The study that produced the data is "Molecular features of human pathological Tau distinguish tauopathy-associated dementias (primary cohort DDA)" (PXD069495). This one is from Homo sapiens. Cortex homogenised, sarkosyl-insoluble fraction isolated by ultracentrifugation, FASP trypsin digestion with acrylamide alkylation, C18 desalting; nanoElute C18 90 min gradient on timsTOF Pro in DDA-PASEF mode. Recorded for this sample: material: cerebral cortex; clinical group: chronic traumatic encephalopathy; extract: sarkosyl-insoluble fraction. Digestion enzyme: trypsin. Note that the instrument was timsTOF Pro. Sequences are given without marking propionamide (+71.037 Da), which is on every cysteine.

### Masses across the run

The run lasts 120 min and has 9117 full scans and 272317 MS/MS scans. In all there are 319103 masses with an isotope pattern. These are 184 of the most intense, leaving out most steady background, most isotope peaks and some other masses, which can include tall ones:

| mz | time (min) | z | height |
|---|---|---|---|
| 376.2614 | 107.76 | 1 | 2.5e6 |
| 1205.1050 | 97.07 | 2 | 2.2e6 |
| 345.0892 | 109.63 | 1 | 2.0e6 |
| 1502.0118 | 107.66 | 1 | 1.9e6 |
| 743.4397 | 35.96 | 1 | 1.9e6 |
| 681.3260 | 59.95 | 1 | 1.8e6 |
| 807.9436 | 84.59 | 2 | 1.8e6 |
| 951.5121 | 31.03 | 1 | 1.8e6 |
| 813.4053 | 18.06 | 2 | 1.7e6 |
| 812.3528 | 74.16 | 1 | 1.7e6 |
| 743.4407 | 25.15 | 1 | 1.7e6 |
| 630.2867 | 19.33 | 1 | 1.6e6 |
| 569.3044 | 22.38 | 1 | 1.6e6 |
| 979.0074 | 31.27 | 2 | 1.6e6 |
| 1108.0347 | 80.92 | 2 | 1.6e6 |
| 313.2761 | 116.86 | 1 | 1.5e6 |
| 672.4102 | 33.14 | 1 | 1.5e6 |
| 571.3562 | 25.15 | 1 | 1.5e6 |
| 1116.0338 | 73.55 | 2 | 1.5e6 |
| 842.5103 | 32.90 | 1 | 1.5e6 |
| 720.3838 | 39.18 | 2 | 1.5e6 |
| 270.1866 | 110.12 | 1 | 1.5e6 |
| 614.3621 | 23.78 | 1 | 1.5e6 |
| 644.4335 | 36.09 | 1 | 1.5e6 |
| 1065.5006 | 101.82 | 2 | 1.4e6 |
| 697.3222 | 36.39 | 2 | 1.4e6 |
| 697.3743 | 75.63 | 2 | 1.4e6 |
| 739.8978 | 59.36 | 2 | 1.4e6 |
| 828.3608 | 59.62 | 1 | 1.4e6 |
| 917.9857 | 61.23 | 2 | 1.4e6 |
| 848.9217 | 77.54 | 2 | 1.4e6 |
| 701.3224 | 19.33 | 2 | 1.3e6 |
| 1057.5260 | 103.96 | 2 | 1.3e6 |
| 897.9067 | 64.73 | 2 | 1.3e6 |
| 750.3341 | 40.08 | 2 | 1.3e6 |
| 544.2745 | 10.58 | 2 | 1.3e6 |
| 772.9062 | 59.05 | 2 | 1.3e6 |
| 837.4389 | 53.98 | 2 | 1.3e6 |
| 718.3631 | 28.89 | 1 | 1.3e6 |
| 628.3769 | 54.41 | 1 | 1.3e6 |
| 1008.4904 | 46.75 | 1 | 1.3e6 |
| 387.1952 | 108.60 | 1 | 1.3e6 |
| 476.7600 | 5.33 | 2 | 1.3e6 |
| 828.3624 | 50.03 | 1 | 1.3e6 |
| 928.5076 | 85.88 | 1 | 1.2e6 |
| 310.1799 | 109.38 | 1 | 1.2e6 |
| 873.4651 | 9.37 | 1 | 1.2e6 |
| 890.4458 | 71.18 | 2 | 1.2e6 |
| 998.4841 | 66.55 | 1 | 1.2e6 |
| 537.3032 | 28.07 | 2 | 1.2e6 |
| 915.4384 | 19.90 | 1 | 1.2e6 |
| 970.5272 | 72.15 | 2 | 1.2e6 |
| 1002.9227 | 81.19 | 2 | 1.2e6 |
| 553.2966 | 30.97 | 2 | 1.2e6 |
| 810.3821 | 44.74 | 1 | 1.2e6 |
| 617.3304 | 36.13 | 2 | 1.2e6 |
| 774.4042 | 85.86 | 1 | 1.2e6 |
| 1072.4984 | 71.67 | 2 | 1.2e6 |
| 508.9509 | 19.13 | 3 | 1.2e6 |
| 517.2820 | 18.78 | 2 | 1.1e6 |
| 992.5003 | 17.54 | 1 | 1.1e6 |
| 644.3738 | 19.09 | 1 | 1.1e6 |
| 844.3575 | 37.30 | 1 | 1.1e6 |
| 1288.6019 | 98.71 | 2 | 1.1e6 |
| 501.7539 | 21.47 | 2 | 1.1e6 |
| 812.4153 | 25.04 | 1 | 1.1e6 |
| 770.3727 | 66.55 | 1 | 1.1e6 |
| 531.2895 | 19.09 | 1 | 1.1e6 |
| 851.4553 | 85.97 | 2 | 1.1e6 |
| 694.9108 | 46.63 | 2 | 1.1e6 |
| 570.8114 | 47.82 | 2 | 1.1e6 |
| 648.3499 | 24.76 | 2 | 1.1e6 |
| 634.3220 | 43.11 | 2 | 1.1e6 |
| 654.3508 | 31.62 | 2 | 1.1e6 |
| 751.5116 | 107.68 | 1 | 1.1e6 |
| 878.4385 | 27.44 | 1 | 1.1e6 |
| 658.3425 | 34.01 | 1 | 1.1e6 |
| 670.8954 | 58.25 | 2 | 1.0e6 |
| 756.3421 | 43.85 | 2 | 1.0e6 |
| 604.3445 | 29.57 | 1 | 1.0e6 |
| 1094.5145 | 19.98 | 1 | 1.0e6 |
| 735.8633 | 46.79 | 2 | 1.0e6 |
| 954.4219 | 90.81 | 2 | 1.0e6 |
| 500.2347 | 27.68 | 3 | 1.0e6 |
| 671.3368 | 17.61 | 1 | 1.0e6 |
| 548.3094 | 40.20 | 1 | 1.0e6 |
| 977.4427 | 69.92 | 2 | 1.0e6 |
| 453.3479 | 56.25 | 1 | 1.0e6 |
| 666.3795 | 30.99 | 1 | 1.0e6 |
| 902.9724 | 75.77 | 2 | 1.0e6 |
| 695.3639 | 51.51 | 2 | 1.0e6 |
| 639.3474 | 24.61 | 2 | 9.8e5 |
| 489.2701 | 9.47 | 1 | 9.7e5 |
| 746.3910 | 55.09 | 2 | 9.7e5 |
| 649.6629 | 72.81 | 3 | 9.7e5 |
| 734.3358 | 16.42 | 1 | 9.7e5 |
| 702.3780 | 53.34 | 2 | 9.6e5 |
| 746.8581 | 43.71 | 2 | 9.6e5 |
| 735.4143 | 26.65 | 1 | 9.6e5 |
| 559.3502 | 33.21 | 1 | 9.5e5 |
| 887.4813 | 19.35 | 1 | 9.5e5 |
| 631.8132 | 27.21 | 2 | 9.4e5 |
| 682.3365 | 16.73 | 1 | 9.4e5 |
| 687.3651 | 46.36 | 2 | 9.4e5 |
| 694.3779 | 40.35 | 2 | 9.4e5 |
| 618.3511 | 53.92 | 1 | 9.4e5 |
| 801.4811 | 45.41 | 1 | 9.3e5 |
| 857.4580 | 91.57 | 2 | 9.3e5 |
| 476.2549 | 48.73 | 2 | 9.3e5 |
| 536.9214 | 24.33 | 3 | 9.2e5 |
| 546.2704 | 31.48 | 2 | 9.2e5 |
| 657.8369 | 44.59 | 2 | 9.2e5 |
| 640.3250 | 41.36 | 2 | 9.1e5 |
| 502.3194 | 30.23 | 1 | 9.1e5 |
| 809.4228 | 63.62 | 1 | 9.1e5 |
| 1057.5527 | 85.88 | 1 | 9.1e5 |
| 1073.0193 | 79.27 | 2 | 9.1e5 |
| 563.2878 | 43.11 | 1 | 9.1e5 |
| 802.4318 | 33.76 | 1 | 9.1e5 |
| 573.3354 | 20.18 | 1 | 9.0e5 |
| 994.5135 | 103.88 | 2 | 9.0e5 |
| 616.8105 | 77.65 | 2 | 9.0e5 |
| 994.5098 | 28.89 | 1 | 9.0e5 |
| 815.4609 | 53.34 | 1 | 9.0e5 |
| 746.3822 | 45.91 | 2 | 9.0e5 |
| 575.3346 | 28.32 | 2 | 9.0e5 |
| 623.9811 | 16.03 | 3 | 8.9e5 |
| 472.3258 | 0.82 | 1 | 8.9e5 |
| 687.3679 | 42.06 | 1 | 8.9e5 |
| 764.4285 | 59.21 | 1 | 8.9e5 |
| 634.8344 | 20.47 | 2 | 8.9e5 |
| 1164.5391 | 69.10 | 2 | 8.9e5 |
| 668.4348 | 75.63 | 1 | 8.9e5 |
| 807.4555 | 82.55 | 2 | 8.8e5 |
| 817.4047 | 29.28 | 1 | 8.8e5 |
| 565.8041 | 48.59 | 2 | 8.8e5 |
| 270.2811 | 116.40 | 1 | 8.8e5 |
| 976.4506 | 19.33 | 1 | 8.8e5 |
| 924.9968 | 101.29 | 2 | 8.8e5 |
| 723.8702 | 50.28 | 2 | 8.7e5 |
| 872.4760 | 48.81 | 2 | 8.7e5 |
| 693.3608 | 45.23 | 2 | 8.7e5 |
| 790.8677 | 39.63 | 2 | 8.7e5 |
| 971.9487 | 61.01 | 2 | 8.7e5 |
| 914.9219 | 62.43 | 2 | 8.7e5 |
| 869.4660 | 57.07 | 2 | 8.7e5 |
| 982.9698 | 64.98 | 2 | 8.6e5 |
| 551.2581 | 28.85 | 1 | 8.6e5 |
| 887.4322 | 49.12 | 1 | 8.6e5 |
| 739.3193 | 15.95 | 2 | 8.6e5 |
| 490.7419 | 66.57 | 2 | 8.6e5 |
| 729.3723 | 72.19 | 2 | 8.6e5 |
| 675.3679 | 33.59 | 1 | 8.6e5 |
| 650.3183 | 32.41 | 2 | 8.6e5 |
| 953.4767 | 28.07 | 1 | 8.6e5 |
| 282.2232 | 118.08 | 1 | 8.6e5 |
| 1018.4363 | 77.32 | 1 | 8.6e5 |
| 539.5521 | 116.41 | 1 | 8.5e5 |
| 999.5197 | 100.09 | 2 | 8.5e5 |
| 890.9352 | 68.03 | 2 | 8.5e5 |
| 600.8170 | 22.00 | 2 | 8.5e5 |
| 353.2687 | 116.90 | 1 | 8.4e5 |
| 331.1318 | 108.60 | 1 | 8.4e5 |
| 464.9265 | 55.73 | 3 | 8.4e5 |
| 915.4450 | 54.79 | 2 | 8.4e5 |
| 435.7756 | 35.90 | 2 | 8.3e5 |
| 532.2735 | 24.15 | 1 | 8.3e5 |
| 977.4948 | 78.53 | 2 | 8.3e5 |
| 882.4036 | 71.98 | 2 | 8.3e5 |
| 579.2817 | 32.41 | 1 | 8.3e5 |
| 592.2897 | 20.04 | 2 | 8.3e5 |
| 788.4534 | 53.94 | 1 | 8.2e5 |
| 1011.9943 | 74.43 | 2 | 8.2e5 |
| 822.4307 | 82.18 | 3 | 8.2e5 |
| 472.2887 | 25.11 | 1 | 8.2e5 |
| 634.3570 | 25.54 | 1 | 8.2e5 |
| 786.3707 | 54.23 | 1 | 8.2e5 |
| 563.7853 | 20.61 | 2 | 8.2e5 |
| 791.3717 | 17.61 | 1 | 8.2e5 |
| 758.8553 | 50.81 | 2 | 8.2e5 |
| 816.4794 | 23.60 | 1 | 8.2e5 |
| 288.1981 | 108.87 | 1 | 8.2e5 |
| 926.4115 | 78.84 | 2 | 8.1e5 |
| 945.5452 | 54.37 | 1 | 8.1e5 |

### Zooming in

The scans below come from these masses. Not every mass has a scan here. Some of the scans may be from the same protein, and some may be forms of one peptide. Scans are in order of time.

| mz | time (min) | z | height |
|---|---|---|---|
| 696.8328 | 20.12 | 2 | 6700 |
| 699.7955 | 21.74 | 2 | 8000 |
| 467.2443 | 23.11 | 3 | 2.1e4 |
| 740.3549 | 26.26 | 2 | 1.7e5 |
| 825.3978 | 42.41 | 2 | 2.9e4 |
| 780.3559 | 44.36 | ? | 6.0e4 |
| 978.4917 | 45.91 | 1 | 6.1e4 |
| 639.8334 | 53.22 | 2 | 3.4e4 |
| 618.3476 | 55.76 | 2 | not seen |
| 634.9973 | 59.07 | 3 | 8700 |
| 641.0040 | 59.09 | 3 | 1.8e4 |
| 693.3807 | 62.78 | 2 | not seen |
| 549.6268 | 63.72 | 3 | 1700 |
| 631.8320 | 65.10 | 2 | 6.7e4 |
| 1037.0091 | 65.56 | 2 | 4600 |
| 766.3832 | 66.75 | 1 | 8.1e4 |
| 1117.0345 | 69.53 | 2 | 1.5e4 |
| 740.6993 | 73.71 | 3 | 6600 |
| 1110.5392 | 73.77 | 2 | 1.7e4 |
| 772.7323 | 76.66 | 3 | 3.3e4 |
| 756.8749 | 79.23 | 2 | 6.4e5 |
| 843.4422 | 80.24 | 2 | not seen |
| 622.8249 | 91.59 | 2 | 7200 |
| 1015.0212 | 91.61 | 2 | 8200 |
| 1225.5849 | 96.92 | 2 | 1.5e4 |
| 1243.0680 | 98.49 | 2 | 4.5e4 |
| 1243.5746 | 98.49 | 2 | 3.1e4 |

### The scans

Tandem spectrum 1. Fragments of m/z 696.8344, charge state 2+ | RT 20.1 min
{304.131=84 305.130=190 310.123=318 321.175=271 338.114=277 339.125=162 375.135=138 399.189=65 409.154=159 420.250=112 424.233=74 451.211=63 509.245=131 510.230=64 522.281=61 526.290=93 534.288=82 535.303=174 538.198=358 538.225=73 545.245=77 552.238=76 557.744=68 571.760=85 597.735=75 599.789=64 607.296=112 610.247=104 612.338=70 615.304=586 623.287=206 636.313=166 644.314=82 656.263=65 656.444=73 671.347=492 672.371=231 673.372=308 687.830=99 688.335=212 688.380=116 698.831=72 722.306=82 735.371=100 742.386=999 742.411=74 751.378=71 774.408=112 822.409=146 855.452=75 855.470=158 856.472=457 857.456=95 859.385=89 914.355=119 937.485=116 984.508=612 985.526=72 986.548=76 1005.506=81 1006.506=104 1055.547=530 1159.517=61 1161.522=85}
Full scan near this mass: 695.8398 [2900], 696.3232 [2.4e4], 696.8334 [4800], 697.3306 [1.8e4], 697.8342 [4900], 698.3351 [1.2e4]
Top hit: YCAEIAHNVSSK
Conf.: 99%
Ion assignments:
y3	321.175
y4	420.250
y5	534.288
y6	671.347
y7	742.386
y8	855.470
y9	984.508
y10	1055.547
y11²⁺	615.304
b2	338.114
b3	409.154
b4	538.198
b6	722.306
b7	859.385
b10	1159.517
b10-NH3²⁺	571.760
a2	310.123
precursor-H2O²⁺	687.830
internal-CAE	375.135

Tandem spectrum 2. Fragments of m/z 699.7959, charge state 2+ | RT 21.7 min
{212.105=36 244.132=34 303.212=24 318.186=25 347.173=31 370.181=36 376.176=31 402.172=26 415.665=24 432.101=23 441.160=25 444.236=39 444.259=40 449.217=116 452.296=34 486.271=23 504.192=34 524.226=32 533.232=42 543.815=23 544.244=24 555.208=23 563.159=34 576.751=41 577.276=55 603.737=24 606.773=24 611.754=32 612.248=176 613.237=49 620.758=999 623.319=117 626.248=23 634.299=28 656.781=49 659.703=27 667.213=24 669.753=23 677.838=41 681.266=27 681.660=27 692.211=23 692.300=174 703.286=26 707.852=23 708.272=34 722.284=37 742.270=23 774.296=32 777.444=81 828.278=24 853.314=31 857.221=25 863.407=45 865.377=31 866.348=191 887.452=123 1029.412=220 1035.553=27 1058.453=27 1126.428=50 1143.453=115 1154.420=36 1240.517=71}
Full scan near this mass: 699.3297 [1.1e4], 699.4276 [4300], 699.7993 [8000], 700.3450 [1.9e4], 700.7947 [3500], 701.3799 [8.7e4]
Top hit: SAPNYCDQMGNK
Conf.: 99%
Ion assignments:
y4	449.217
y5	577.276
y6	692.300
y7	866.348
y8	1029.412
y9	1143.453
y10	1240.517
y10²⁺	620.758
b5	533.232
y2-NH3	244.132
y9-NH3	1126.428
y10-H2O²⁺	611.754
y10-NH3²⁺	612.248

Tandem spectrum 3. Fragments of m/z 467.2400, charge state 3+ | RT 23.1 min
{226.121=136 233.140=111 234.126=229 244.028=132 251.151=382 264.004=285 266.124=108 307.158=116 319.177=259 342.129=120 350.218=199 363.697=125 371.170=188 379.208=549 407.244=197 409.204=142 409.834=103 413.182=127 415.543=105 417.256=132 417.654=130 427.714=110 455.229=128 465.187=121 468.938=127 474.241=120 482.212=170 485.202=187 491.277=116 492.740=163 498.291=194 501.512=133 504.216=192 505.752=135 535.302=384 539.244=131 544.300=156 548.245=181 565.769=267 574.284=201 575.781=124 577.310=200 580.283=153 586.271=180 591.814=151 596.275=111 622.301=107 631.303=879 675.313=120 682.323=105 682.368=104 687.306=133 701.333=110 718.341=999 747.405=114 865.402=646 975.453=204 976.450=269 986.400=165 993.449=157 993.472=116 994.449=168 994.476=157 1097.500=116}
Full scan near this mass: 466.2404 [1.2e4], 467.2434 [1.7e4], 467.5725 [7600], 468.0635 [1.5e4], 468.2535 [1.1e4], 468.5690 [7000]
Top hit: GVLHQFSGTET[-18.0106]NK
Conf.: 55%
Alternative assignments: GVLHQFSGTE[-18.0106]TNK (confidence 25%); GVLHQFSGT[-18.0106]ETNK (confidence 5%); other (confidence 15%)
The fragments leave the site open.
Ion assignments for the first candidate:
y5	574.284
y6	631.303
y7	718.341
y8	865.402
y9	993.472
y10²⁺	565.769
y11²⁺	622.301
b4	407.244
b5	535.302
b6	682.368
y4-H2O	455.229
y9-H2O	975.453
y9-NH3	976.450
internal-VLH	350.218
internal-LHQ	379.208

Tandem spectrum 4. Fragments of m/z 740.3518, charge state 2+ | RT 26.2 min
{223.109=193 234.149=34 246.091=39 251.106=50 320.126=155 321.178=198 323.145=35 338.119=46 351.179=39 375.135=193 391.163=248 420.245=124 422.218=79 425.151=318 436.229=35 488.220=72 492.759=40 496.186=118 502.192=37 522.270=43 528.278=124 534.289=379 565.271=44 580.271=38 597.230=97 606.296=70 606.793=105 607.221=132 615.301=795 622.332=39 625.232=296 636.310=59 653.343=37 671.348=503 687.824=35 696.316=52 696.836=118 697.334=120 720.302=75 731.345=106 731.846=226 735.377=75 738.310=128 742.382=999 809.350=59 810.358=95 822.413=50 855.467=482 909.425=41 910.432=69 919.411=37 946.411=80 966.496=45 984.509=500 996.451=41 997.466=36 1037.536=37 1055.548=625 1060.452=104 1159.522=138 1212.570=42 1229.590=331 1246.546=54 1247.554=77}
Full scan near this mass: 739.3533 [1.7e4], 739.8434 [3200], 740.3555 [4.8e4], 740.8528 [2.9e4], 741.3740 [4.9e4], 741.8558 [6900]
Compared with scan 1, this peptide measures about 87.03 Da heavier. Shared peaks include scan 1's y4, y5, y6, y7, y8, y9, y10 and y11²⁺. Moved by the same mass: that scan's b2 to 425.151 (b3 here), b3 to 496.186 (b4 here), b4 to 625.232 (b5 here), b6 to 809.350 (b7 here), b7 to 946.411 (b8 here).
Top hit: SYCAEIAHNVSSK
Conf.: 99%
Ion assignments:
y2	234.149
y3	321.178
y4	420.245
y5	534.289
y6	671.348
y7	742.382
y8	855.467
y9	984.509
y9²⁺	492.759
y10	1055.548
y10²⁺	528.278
y11	1229.590
y11²⁺	615.301
y12²⁺	696.836
b2	251.106
b3	425.151
b4	496.186
b5	625.232
b6	738.310
b7	809.350
b8	946.411
b9	1060.452
b10	1159.522
b10²⁺	580.271
b11	1246.546
y6-H2O	653.343
y9-H2O	966.496
y10-H2O	1037.536
y11-NH3	1212.570
y11-H2O²⁺	606.296
y11-NH3²⁺	606.793
y12-H2O²⁺	687.824
b5-H2O	607.221
b6-H2O	720.302
a2	223.109
a5	597.230
precursor-H2O²⁺	731.345
internal-CA	246.091
internal-AHN	323.145
internal-YC	338.119
internal-HNV	351.179
internal-CAE	375.135
internal-AHNV	422.218
internal-IAHN	436.229
internal-CAEI	488.220
y12²⁺ M+1	697.334
b11 M+1	1247.554

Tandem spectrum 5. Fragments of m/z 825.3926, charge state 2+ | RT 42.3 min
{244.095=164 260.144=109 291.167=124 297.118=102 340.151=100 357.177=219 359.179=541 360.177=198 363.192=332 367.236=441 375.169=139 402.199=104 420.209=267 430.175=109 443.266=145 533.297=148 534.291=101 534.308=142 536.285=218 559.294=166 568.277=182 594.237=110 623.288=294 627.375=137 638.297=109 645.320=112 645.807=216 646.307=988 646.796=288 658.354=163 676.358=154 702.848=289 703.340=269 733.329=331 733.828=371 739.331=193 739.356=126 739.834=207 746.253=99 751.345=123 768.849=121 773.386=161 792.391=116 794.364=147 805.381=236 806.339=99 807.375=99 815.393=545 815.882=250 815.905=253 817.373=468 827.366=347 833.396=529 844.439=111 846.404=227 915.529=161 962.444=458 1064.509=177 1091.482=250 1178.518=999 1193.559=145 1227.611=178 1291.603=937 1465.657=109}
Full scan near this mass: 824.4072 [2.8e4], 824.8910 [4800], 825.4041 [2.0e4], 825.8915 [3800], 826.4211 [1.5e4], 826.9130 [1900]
Top hit: LACLSEEGNEIESGK
Conf.: 99%
Ion assignments:
y3	291.167
y4	420.209
y5	533.297
y8	833.396
y9	962.444
y10	1091.482
y11	1178.518
y12	1291.603
y12²⁺	646.307
y13	1465.657
y13²⁺	733.329
y14²⁺	768.849
b3	359.179
b5	559.294
b7	817.373
y4-H2O	402.199
y6-NH3	645.320
y8-H2O	815.393
internal-NE	244.095
internal-NEI	357.177
internal-CLS	375.169
y13²⁺ M+1	733.828

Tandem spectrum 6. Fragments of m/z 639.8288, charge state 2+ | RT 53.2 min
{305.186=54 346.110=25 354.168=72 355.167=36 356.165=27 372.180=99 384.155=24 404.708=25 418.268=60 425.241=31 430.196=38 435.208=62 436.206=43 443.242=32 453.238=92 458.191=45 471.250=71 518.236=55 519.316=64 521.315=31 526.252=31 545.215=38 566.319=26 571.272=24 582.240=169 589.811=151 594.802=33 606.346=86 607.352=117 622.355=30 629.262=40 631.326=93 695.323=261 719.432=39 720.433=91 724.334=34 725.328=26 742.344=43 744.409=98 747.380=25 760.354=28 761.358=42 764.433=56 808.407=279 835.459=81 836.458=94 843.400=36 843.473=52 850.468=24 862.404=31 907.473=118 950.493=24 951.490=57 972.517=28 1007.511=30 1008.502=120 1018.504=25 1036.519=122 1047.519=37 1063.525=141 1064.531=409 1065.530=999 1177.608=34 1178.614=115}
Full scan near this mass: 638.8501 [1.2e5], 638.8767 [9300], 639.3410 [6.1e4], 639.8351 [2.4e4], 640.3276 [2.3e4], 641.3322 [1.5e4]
Top hit: ELEVLLM[+15.9949]CNK
Conf.: 99%
Ion assignments:
y3	435.208
y4	582.240
y5	695.323
y6	808.407
y6²⁺	404.708
y7	907.473
y8	1036.519
b3	372.180
b4	471.250
b8	1018.504
y5-CH4SO	631.326
y6-CH4SO	744.409
y8-CH4SO	972.517
b3-H2O	354.168
b4-H2O	453.238
b5-H2O	566.319

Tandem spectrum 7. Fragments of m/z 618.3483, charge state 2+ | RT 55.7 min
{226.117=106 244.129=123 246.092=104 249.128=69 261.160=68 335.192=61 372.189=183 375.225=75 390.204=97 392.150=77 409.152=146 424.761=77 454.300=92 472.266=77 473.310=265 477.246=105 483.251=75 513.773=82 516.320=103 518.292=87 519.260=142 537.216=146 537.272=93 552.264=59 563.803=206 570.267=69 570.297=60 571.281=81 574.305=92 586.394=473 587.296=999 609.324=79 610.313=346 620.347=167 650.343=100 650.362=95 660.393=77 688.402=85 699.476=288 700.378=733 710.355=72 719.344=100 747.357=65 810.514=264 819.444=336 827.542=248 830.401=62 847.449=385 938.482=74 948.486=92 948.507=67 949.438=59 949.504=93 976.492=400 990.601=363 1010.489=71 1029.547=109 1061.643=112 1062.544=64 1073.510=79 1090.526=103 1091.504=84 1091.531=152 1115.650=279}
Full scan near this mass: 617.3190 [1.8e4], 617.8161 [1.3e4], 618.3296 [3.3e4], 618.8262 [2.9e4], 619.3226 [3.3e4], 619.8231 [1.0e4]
Top hit: CAYQILVQVK
Conf.: 99%
Ion assignments:
y4	473.310
y5	586.394
y6	699.476
y7	827.542
y8	990.601
y9	1061.643
b2	246.092
b3	409.152
b4	537.216
y7-NH3	810.514
Probably co-isolated: RAPFDLFENK/2 at m/z 618.82, with b4 472.266, y4 537.272, b5 587.296, b6 700.378, b7 847.449, b8 976.492

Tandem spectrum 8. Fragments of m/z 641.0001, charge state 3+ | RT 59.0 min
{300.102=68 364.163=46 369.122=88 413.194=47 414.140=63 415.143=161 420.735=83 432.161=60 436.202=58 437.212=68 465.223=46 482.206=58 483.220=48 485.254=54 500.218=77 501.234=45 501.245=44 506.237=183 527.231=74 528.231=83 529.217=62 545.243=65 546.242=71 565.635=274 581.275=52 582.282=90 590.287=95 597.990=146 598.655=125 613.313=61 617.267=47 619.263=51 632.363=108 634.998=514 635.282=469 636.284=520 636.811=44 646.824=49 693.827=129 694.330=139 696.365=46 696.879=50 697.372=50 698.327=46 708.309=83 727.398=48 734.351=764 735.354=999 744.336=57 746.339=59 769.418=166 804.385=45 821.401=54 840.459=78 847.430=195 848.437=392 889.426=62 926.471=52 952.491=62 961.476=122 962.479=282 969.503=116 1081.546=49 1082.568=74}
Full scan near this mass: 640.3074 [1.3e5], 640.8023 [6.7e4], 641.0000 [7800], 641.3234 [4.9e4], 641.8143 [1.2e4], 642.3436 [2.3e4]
Top hit: EPHFQSLLEAHDIVASK
Conf.: 90%
Ion assignments:
y6	632.363
y7	769.418
y8	840.459
y8²⁺	420.735
y9	969.503
y9²⁺	485.254
y15³⁺	565.635
y16³⁺	597.990
b3	364.163
b8	952.491
y13-H2O²⁺	696.879
y13-NH3²⁺	697.372
b6-H2O	708.309
b7-H2O	821.401
b11-NH3²⁺	636.811
b12-H2O²⁺	693.827
precursor-H2O³⁺	634.998
internal-HFQ	413.194
b12-H2O²⁺ M+1	694.330
Probably co-isolated: EGMNIVEAMER/2 at m/z 639.80, with y4 506.237, b5 545.243, y5 635.282, y6 734.351, y8 961.476

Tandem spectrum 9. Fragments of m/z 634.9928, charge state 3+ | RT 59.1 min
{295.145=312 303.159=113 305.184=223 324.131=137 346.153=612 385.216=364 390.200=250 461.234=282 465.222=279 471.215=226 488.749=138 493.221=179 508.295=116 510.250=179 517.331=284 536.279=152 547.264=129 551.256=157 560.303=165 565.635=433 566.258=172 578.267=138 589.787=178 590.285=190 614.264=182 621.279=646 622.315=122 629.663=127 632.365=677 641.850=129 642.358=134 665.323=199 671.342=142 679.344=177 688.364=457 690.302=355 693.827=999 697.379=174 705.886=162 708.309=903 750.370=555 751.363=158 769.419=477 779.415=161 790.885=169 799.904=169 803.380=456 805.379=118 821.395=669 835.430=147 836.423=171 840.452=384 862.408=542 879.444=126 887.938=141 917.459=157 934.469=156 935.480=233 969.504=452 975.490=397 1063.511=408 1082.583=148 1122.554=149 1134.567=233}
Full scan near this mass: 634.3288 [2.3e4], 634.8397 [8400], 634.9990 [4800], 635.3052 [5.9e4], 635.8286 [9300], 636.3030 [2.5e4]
Relative to scan 8, this peptide measures about 18.02 Da lighter. The peaks in common include scan 8's y6, y7, y8, y9 and y15³⁺. Moved by the same mass: that scan's b8 to 934.469.
Top hit: [-18.0106]-EPHFQSLLEAHDIVASK
Conf.: 60%
Alternative assignments: other (confidence 40%)
Ion assignments:
y3	305.184
y5	517.331
y6	632.365
y7	769.419
y7²⁺	385.216
y8	840.452
y9	969.504
y10	1082.583
y12²⁺	641.850
y13²⁺	705.886
y14²⁺	779.415
y15³⁺	565.635
b3	346.153
b4	493.221
b5	621.279
b6	708.309
b7	821.395
b8	934.469
b9	1063.511
b10	1134.567
b12²⁺	693.827
b13²⁺	750.370
b14²⁺	799.904
b15²⁺	835.430
y13-NH3²⁺	697.379
b6-H2O	690.302
b7-H2O	803.380
b8-NH3	917.459
b14-H2O²⁺	790.885
a4	465.222
internal-AHD	324.131
internal-PHFQ	510.250

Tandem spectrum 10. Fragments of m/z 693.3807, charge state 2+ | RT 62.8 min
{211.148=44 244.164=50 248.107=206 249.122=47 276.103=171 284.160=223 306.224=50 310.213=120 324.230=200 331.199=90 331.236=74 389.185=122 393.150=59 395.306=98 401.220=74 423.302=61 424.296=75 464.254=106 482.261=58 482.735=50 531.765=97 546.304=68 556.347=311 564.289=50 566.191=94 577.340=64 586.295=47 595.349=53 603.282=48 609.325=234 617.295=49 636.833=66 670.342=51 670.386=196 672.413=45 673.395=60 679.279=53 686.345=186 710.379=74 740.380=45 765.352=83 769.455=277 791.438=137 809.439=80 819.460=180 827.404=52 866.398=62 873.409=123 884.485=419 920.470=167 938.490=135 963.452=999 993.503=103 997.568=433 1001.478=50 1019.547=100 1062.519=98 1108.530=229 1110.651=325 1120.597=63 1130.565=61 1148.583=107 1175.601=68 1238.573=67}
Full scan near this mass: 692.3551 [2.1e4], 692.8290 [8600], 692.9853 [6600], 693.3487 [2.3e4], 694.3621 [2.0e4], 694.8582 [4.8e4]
Top hit: TCILDVNPQALK
Conf.: 99%
Ion assignments:
y3	331.236
y5	556.347
y6	670.386
y7	769.455
y8	884.485
y9	997.568
y10	1110.651
b2	276.103
b3	389.185
b5	617.295
b10-H2O	1108.530
a2	248.107
internal-CIL	401.220

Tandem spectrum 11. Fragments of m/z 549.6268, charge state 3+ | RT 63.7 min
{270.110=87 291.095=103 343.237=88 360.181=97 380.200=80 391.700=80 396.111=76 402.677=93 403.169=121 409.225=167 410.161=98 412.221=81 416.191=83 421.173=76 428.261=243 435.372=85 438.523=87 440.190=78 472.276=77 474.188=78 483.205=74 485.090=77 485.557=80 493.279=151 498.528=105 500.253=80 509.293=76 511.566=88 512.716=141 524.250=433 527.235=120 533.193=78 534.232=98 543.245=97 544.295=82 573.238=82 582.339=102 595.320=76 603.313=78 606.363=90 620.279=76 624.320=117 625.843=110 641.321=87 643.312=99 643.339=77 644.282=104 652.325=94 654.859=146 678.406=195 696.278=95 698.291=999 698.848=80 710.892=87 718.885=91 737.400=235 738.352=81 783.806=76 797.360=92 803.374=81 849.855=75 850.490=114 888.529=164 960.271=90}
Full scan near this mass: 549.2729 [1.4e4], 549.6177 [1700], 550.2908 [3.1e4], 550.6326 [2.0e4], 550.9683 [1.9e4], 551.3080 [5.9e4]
Top hit: LLHEMILVCDAYR
Conf.: 90%
Ion assignments:
y3	409.225
y4	524.250
y5	698.291
y6	797.360
b4	493.279
b5	624.320
b6	737.400
b7	850.490

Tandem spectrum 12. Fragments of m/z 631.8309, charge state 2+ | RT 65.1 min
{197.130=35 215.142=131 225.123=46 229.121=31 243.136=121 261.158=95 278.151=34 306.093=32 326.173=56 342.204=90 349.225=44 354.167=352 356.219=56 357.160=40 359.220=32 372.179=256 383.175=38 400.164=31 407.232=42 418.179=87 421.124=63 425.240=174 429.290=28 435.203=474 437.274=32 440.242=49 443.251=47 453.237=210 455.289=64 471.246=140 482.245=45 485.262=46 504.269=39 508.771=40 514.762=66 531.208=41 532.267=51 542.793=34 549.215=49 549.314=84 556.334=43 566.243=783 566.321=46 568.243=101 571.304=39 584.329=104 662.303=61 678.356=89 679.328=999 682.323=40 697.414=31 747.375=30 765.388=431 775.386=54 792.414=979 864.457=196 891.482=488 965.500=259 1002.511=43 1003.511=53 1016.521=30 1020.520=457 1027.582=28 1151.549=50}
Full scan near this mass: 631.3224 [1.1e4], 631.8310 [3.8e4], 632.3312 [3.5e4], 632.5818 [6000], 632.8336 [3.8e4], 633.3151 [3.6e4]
Against scan 6, the neutral mass is about 16.00 Da lighter. Shared peaks include that scan's b3, b4 and y3. Shifted by that mass: scan 6's b8 to 1002.511, y4 to 566.243, y5 to 679.328, y6 to 792.414, y7 to 891.482.
Top hit: ELEVLLMCNK
Conf.: 99%
Ion assignments:
y2	261.158
y3	435.203
y4	566.243
y5	679.328
y6	792.414
y7	891.482
y8	1020.520
b2	243.136
b3	372.179
b4	471.246
b5	584.329
b6	697.414
b8	1002.511
y3-NH3	418.179
y4-NH3	549.215
y5-NH3	662.303
y6-NH3	775.386
y8-NH3	1003.511
b2-H2O	225.123
b3-H2O	354.167
b4-H2O	453.237
b5-H2O	566.321
a2	215.142
a4	443.251
a5	556.334
internal-MC	306.093
internal-LEV	342.204
internal-LEVL	455.289
internal-LLMC	532.267

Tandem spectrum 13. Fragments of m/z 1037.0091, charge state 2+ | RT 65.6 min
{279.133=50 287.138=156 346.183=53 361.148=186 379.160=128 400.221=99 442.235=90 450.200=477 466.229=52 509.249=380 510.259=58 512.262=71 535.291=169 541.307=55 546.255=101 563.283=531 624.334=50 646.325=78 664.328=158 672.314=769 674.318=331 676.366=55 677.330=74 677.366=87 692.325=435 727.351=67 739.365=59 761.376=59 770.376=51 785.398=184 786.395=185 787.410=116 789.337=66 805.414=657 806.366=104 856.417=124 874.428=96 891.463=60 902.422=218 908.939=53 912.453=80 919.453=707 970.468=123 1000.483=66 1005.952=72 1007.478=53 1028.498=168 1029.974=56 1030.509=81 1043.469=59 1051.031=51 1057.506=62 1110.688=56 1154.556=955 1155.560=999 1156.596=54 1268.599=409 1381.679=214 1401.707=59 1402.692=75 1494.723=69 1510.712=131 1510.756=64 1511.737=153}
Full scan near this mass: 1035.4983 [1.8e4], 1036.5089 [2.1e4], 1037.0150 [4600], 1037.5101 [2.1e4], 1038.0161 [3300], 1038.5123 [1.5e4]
Top hit: YSQAIELNPSNAIYYGNR
Conf.: 99%
Ion assignments:
y3	346.183
y4	509.249
y5	672.314
y6	785.398
y7	856.417
y8	970.468
y9	1057.506
y10	1154.556
y11	1268.599
y12	1381.679
y13	1510.712
b3	379.160
b4	450.200
b5	563.283
b6	692.325
b7	805.414
b8	919.453
b13	1401.707
b3-H2O	361.148
b5-NH3	546.255
b6-H2O	674.318
b7-H2O	787.410
b8-NH3	902.422
a5	535.291
a6	664.328
a8	891.463
precursor-NH3²⁺	1028.498
internal-SQAI	400.221
y6 M+1	786.395
y10 M+1	1155.560

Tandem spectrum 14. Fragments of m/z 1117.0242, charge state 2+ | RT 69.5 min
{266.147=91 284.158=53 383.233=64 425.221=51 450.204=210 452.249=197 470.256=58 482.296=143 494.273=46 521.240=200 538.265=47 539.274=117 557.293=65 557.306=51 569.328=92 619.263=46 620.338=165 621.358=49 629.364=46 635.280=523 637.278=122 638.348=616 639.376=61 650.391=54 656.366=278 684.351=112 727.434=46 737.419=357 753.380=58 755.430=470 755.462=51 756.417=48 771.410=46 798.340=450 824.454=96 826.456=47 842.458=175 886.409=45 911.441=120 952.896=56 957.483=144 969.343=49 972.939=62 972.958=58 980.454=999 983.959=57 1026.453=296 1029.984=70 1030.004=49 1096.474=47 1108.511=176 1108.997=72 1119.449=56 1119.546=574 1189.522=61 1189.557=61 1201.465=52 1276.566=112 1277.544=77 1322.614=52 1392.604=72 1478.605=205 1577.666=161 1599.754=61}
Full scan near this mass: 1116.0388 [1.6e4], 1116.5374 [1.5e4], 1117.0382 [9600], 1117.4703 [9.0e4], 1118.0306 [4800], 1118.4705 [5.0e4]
Top hit: SSVPVSVVSDSYDIYNACEK
Conf.: 99%
Ion assignments:
y3	450.204
y4	521.240
y5	635.280
y6	798.340
y7	911.441
y8	1026.453
y9	1189.522
y10	1276.566
y12	1478.605
y13	1577.666
y17²⁺	980.454
y18²⁺	1029.984
b5	470.256
b6	557.293
b7	656.366
b8	755.430
b9	842.458
b10	957.483
b13	1322.614
b5-H2O	452.249
b6-H2O	539.274
b7-H2O	638.348
b8-H2O	737.419
b9-H2O	824.454
b12-H2O	1189.557
a8	727.434
precursor-NH3²⁺	1108.511
internal-SVP-H2O	266.147
internal-SVP	284.158
internal-PVSVV	482.296
internal-PVSVVS	569.328

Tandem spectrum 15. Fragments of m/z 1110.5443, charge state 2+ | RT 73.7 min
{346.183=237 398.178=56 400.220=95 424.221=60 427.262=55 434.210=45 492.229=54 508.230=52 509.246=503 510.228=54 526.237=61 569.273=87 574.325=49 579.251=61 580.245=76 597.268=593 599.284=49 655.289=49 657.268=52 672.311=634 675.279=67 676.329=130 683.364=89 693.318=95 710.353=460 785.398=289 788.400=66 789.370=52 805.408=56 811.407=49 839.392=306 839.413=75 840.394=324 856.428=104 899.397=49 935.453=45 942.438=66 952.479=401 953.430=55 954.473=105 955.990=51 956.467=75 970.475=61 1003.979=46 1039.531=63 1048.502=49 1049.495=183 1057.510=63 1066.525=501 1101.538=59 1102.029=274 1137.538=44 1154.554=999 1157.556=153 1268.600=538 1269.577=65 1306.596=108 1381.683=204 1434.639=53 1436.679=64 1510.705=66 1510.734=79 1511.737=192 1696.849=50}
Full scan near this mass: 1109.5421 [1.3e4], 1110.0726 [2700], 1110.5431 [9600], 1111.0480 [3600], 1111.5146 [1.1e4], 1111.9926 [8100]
Compared with scan 13, this peptide measures about 147.07 Da heavier. Recurring here: scan 13's y6, y7, y8, y9, y10, y11, y12 and y13. Shifted by that mass: scan 13's b3 to 526.237 (b4 here), b4 to 597.268 (b5 here), b5 to 710.353 (b6 here), b6 to 839.392 (b7 here), b7 to 952.479 (b8 here).
Top hit: FYSQAIELNPSNAIYYGNR
Conf.: 99%
Ion assignments:
y3	346.183
y4	509.246
y5	672.311
y6	785.398
y7	856.428
y8	970.475
y9	1057.510
y10	1154.554
y11	1268.600
y12	1381.683
y13	1510.734
b3	398.178
b4	526.237
b5	597.268
b6	710.353
b7	839.392
b8	952.479
b9	1066.525
y4-NH3	492.229
y5-NH3	655.289
y7-NH3	839.413
y10-NH3	1137.538
y10-NH3²⁺	569.273
b5-H2O	579.251
b5-NH3	580.245
b6-NH3	693.318
b8-NH3	935.453
b9-H2O	1048.502
b9-NH3	1049.495
precursor-H2O²⁺	1101.538
precursor-NH3²⁺	1102.029
internal-SQAI	400.220
b7 M+1	840.394

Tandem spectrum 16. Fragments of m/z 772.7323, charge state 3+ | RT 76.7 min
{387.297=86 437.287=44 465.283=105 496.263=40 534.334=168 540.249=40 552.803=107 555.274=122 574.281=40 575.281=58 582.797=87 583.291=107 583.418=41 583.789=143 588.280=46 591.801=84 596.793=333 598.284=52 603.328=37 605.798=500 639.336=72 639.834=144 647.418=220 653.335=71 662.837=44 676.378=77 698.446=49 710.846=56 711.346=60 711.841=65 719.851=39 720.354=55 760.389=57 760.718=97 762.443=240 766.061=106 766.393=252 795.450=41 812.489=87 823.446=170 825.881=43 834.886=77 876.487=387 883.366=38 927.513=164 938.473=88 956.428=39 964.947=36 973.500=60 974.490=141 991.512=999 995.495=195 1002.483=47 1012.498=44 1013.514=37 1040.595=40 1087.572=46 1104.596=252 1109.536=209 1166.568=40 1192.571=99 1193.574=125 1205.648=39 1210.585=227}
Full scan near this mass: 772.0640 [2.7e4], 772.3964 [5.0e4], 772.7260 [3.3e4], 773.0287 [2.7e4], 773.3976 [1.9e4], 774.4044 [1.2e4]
Top hit: SGKLTSSSPSMFIGQWVMDKK picked at isotope +2
Conf.: 55%
Alternative assignments: other (confidence 45%)
Ion assignments:
y8	991.512
y8²⁺	496.263
y9	1104.596
y9²⁺	552.803
b12	1210.585
b12²⁺	605.798
y5-NH3	603.328
y8-H2O	973.500
y8-NH3	974.490
y9-NH3	1087.572
y18-H2O²⁺	1012.498
b12-H2O	1192.571
b12-NH3	1193.574
b12-H2O²⁺	596.793
b13-H2O²⁺	653.335
precursor-H2O³⁺	766.061
precursor-NH3³⁺	766.393

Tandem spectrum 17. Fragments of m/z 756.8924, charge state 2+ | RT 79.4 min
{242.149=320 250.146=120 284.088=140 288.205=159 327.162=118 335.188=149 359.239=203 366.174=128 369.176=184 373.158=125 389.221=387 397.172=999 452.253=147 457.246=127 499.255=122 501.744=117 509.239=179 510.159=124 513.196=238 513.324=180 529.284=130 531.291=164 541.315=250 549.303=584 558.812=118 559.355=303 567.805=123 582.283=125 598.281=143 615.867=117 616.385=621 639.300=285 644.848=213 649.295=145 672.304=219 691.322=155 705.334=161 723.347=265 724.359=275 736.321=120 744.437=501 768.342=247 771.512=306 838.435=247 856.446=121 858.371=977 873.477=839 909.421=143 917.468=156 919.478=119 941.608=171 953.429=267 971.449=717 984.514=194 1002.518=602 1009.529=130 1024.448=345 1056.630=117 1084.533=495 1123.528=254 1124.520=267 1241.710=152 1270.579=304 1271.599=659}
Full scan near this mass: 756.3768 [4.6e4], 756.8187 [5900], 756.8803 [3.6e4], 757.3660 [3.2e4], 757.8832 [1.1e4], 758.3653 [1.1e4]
Top hit: GALWILGEYCSTK picked at isotope +1
Conf.: 99%
Ion assignments:
y3	335.188
y4	509.239
y5	672.304
y7	858.371
y8	971.449
y9	1084.533
b3	242.149
b5	541.315
y8-H2O	953.429

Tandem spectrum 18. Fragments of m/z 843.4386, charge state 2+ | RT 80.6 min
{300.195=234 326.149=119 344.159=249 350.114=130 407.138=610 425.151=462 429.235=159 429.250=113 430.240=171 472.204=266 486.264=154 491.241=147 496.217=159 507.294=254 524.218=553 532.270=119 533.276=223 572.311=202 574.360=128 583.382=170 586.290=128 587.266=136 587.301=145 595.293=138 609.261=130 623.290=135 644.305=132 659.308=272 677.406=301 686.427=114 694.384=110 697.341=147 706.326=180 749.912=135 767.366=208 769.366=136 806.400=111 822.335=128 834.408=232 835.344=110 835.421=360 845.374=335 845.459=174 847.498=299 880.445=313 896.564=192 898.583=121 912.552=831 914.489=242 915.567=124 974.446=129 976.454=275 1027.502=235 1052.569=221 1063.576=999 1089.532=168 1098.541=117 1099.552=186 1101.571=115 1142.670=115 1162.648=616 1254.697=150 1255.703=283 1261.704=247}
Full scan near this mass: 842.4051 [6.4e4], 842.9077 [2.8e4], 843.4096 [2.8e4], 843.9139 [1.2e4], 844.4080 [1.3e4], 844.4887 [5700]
Top hit: CSYVVTN[+0.9840]GLGINVFK
Conf.: 85%
Alternative assignments: other (confidence 15%)
Ion assignments:
y4	507.294
y6	677.406
y8	847.498
y10	1063.576
y11	1162.648
y12	1261.704
b3	425.151
b4	524.218
b5	623.290
b3-H2O	407.138
b6-H2O	706.326
b7-NH3	822.335
a5	595.293
internal-VVT	300.195

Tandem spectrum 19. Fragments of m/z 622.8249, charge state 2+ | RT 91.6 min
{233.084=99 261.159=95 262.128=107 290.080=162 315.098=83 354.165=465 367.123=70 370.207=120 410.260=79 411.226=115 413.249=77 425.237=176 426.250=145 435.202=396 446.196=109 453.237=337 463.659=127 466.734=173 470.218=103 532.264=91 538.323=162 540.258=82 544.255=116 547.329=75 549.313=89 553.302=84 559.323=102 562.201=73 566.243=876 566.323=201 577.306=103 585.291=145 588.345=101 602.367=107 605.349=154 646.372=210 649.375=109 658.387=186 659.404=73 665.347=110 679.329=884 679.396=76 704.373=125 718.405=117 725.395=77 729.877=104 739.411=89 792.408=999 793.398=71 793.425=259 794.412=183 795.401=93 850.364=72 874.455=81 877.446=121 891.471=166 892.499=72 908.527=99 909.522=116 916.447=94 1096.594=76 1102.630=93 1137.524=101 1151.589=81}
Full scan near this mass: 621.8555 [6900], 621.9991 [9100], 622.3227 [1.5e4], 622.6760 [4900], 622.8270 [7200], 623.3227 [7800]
Compared with scan 12, this peptide measures about 18.01 Da lighter. Recurring here: scan 12's y2, y3, y4, y5, y6 and y7. Shifted by that mass: scan 12's b3 to 354.165, b4 to 453.237, b5 to 566.323, b6 to 679.396.
Top hit: [-18.0106]-ELEVLLMCNK
Conf.: 75%
Alternative assignments: other (confidence 25%)
Ion assignments:
y2	261.159
y3	435.202
y4	566.243
y5	679.329
y6	792.408
y7	891.471
b3	354.165
b4	453.237
b5	566.323
b6	679.396
y7-NH3	874.455
a4	425.237
a5	538.323
internal-LLMC	532.264

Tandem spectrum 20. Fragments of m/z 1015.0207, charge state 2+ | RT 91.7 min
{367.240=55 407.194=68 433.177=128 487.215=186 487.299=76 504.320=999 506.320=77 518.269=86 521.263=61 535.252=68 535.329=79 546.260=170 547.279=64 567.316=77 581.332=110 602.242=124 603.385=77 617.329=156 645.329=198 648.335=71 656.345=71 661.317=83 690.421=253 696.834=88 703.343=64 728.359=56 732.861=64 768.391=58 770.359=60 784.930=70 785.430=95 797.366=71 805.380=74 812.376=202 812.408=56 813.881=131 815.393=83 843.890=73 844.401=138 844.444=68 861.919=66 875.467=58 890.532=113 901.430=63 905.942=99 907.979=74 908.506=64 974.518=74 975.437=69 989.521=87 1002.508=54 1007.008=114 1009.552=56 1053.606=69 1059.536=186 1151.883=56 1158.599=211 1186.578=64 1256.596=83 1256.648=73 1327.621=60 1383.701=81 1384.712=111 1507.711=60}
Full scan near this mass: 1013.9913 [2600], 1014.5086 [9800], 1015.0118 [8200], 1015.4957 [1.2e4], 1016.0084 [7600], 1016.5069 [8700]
Top hit: M[+15.9949]VADLVENSYSISVPIFK picked at isotope +1
Conf.: 45%
Alternative assignments: M[+15.9949]VADLVEN[+0.9840]SYSISVPIFK (confidence 45%); other (confidence 10%)
Deamidation and a 13C precursor both add about 1 Da.
Ion assignments for the first candidate:
y4	504.320
y5	603.385
y6	690.421
y8	890.532
y9	1053.606
y12	1383.701
b4	433.177
b5	546.260
b6	645.329
b9	975.437
y4-NH3	487.299
b6-CH4SO	581.332
b14-NH3	1507.711
a5	518.269
a6	617.329
y12 M+1	1384.712

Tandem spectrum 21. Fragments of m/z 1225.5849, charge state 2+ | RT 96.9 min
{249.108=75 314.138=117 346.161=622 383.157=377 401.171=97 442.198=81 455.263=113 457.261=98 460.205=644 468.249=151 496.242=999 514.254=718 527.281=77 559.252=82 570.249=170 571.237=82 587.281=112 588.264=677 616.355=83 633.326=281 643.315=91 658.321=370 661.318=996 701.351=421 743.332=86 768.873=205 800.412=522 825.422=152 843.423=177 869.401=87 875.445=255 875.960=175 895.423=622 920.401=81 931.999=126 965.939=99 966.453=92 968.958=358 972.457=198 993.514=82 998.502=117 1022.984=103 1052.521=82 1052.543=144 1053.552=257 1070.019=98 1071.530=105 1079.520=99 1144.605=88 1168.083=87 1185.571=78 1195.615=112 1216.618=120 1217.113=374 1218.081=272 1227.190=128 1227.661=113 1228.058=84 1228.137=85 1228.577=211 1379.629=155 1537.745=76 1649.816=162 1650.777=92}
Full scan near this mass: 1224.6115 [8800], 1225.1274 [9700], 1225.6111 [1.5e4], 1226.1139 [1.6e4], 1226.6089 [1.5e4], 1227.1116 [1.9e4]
Top hit: DVS[+27.9949]ALFPDVVNCMQTDNLELK
Conf.: 20%
Alternative assignments: [+27.9949]-DVSALFPDVVNCMQTDNLELK (confidence 15%); other (confidence 65%)
The fragments leave the site open.
Ion assignments for the first candidate:
y5	616.355
y11	1379.629
y15²⁺	895.423
y16²⁺	968.958
y20²⁺	1168.083
b4	401.171
b5	514.254
b6	661.318
b9	972.457
b10	1071.530
b11	1185.571
y18-NH3²⁺	1052.521
b4-H2O	383.157
b5-H2O	496.242
b6-H2O	643.315
a6	633.326

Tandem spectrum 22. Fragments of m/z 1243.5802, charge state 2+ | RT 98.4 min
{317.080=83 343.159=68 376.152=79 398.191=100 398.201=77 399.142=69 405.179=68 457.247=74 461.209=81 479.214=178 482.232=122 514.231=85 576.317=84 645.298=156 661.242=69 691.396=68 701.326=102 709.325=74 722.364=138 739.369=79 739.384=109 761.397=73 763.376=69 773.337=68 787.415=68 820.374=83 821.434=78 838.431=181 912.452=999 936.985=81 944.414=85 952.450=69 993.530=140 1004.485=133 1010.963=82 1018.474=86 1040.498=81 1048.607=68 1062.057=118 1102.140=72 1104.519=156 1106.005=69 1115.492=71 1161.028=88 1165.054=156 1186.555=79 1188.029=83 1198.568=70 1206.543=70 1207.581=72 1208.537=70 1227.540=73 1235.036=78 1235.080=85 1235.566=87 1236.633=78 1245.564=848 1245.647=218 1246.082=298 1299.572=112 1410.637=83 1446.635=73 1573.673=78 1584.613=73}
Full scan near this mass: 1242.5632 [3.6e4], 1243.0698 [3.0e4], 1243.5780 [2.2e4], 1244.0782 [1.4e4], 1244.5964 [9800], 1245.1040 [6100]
Top hit: DYSLFLVDTEDFQPGLYYSGR picked at isotope +1
Conf.: 65%
Alternative assignments: DYSLFLVDTEDFQ[+0.9840]PGLYYSGR (confidence 10%); other (confidence 25%)
Deamidation and a 13C precursor both add about 1 Da.
Ion assignments for the first candidate:
y4	482.232
y5	645.298
y8	912.452
y9	1040.498
b4	479.214
b6	739.369
b7	838.431
b4-H2O	461.209

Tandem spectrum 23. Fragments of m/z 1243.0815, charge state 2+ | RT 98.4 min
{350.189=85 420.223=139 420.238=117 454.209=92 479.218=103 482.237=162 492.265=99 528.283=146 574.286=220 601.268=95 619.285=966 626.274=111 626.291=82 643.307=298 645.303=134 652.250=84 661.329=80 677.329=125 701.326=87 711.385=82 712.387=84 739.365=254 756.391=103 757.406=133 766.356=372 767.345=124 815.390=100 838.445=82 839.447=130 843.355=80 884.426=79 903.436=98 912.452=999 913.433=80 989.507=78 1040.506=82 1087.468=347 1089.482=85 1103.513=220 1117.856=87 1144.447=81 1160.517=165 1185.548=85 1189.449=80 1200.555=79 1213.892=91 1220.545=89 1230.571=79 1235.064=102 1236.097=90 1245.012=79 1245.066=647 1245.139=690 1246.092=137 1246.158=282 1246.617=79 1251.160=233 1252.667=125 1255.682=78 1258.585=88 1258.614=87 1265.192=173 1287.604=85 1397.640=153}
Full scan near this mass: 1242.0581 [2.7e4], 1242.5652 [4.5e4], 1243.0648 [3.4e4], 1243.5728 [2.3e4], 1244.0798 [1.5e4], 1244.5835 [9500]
Top hit: DYSLFLVDTEDFQPGLYYSGR
Conf.: 99%
Ion assignments:
y4	482.237
y5	645.303
y7	815.390
y8	912.452
y9	1040.506
y20²⁺	1185.548
b4	479.218
b5	626.274
b6	739.365
b7	838.445
y11-NH3²⁺	643.307

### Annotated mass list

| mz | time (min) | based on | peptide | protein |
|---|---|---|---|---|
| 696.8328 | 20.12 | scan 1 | YCAEIAHNVSSK | RPL32 |
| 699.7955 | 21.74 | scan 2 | SAPNYCDQMGNK | PPP5C |
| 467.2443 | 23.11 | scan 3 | GVLHQFSGTET[-18.0106]NK (site uncertain) | AK4 |
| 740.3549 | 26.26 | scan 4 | SYCAEIAHNVSSK | RPL32 |
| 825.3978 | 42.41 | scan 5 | LACLSEEGNEIESGK | DIS3 |
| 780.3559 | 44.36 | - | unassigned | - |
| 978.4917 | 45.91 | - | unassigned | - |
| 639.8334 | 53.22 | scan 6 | ELEVLLM[+15.9949]CNK | RPL32 |
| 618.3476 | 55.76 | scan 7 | CAYQILVQVK | PPP5C |
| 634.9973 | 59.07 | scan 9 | [-18.0106]-EPHFQSLLEAHDIVASK (uncertain) | PALS2, if the peptide is right |
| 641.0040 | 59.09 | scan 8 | EPHFQSLLEAHDIVASK | PALS2 |
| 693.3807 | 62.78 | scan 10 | TCILDVNPQALK | PALS2 |
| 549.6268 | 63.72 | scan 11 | LLHEMILVCDAYR | COPB1 |
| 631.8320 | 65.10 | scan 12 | ELEVLLMCNK | RPL32 |
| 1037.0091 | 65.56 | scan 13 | YSQAIELNPSNAIYYGNR | PPP5C |
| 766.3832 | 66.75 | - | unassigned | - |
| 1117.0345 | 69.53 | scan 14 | SSVPVSVVSDSYDIYNACEK | NAMPT |
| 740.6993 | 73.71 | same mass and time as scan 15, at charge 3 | FYSQAIELNPSNAIYYGNR | PPP5C |
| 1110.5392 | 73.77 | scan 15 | FYSQAIELNPSNAIYYGNR | PPP5C |
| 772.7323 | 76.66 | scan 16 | SGKLTSSSPSMFIGQWVMDKK picked at isotope +2 (uncertain) | ALS2, if the peptide is right |
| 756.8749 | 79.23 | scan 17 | GALWILGEYCSTK picked at isotope +1 | COPB1 |
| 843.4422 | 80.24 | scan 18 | CSYVVTN[+0.9840]GLGINVFK | NAMPT |
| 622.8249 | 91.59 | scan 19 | [-18.0106]-ELEVLLMCNK (uncertain) | RPL32, if the peptide is right |
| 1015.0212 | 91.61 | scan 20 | M[+15.9949]VADLVENSYSISVPIFK picked at isotope +1 (uncertain) | HDLBP |
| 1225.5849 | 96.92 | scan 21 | DVS[+27.9949]ALFPDVVNCMQTDNLELK (only a guess) | AP1B1, if the peptide is right |
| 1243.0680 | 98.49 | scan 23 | DYSLFLVDTEDFQPGLYYSGR | ALS2 |
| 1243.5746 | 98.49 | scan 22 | DYSLFLVDTEDFQPGLYYSGR picked at isotope +1 (uncertain) | ALS2, if the peptide is right |

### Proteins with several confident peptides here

- Scans 1, 4, 6 and 12: 3 peptides of Large ribosomal subunit protein eL32 (RPL32, P62910). These scans cover residues 84-106 of its 135 residues. Scan 19 may belong here too.
- Scans 2, 7, 13 and 15: 4 peptides of Serine/threonine-protein phosphatase 5 (PPP5C, P53041). These scans cover residues 50-68, 208-217 and 447-458 of its 499 residues.
- Scans 8 and 10: 2 peptides of Protein PALS2 (PALS2, Q9NZW5). These scans cover residues 86-102 and 431-442 of its 540 residues. Scan 9 may belong here too.
- Scans 11 and 17: 2 peptides of Coatomer subunit beta (COPB1, P53618). These scans cover residues 94-106 and 457-469 of its 953 residues.
- Scans 14 and 18: 2 peptides of Nicotinamide phosphoribosyltransferase (NAMPT, P43490). These scans cover residues 270-289 and 401-415 of its 491 residues.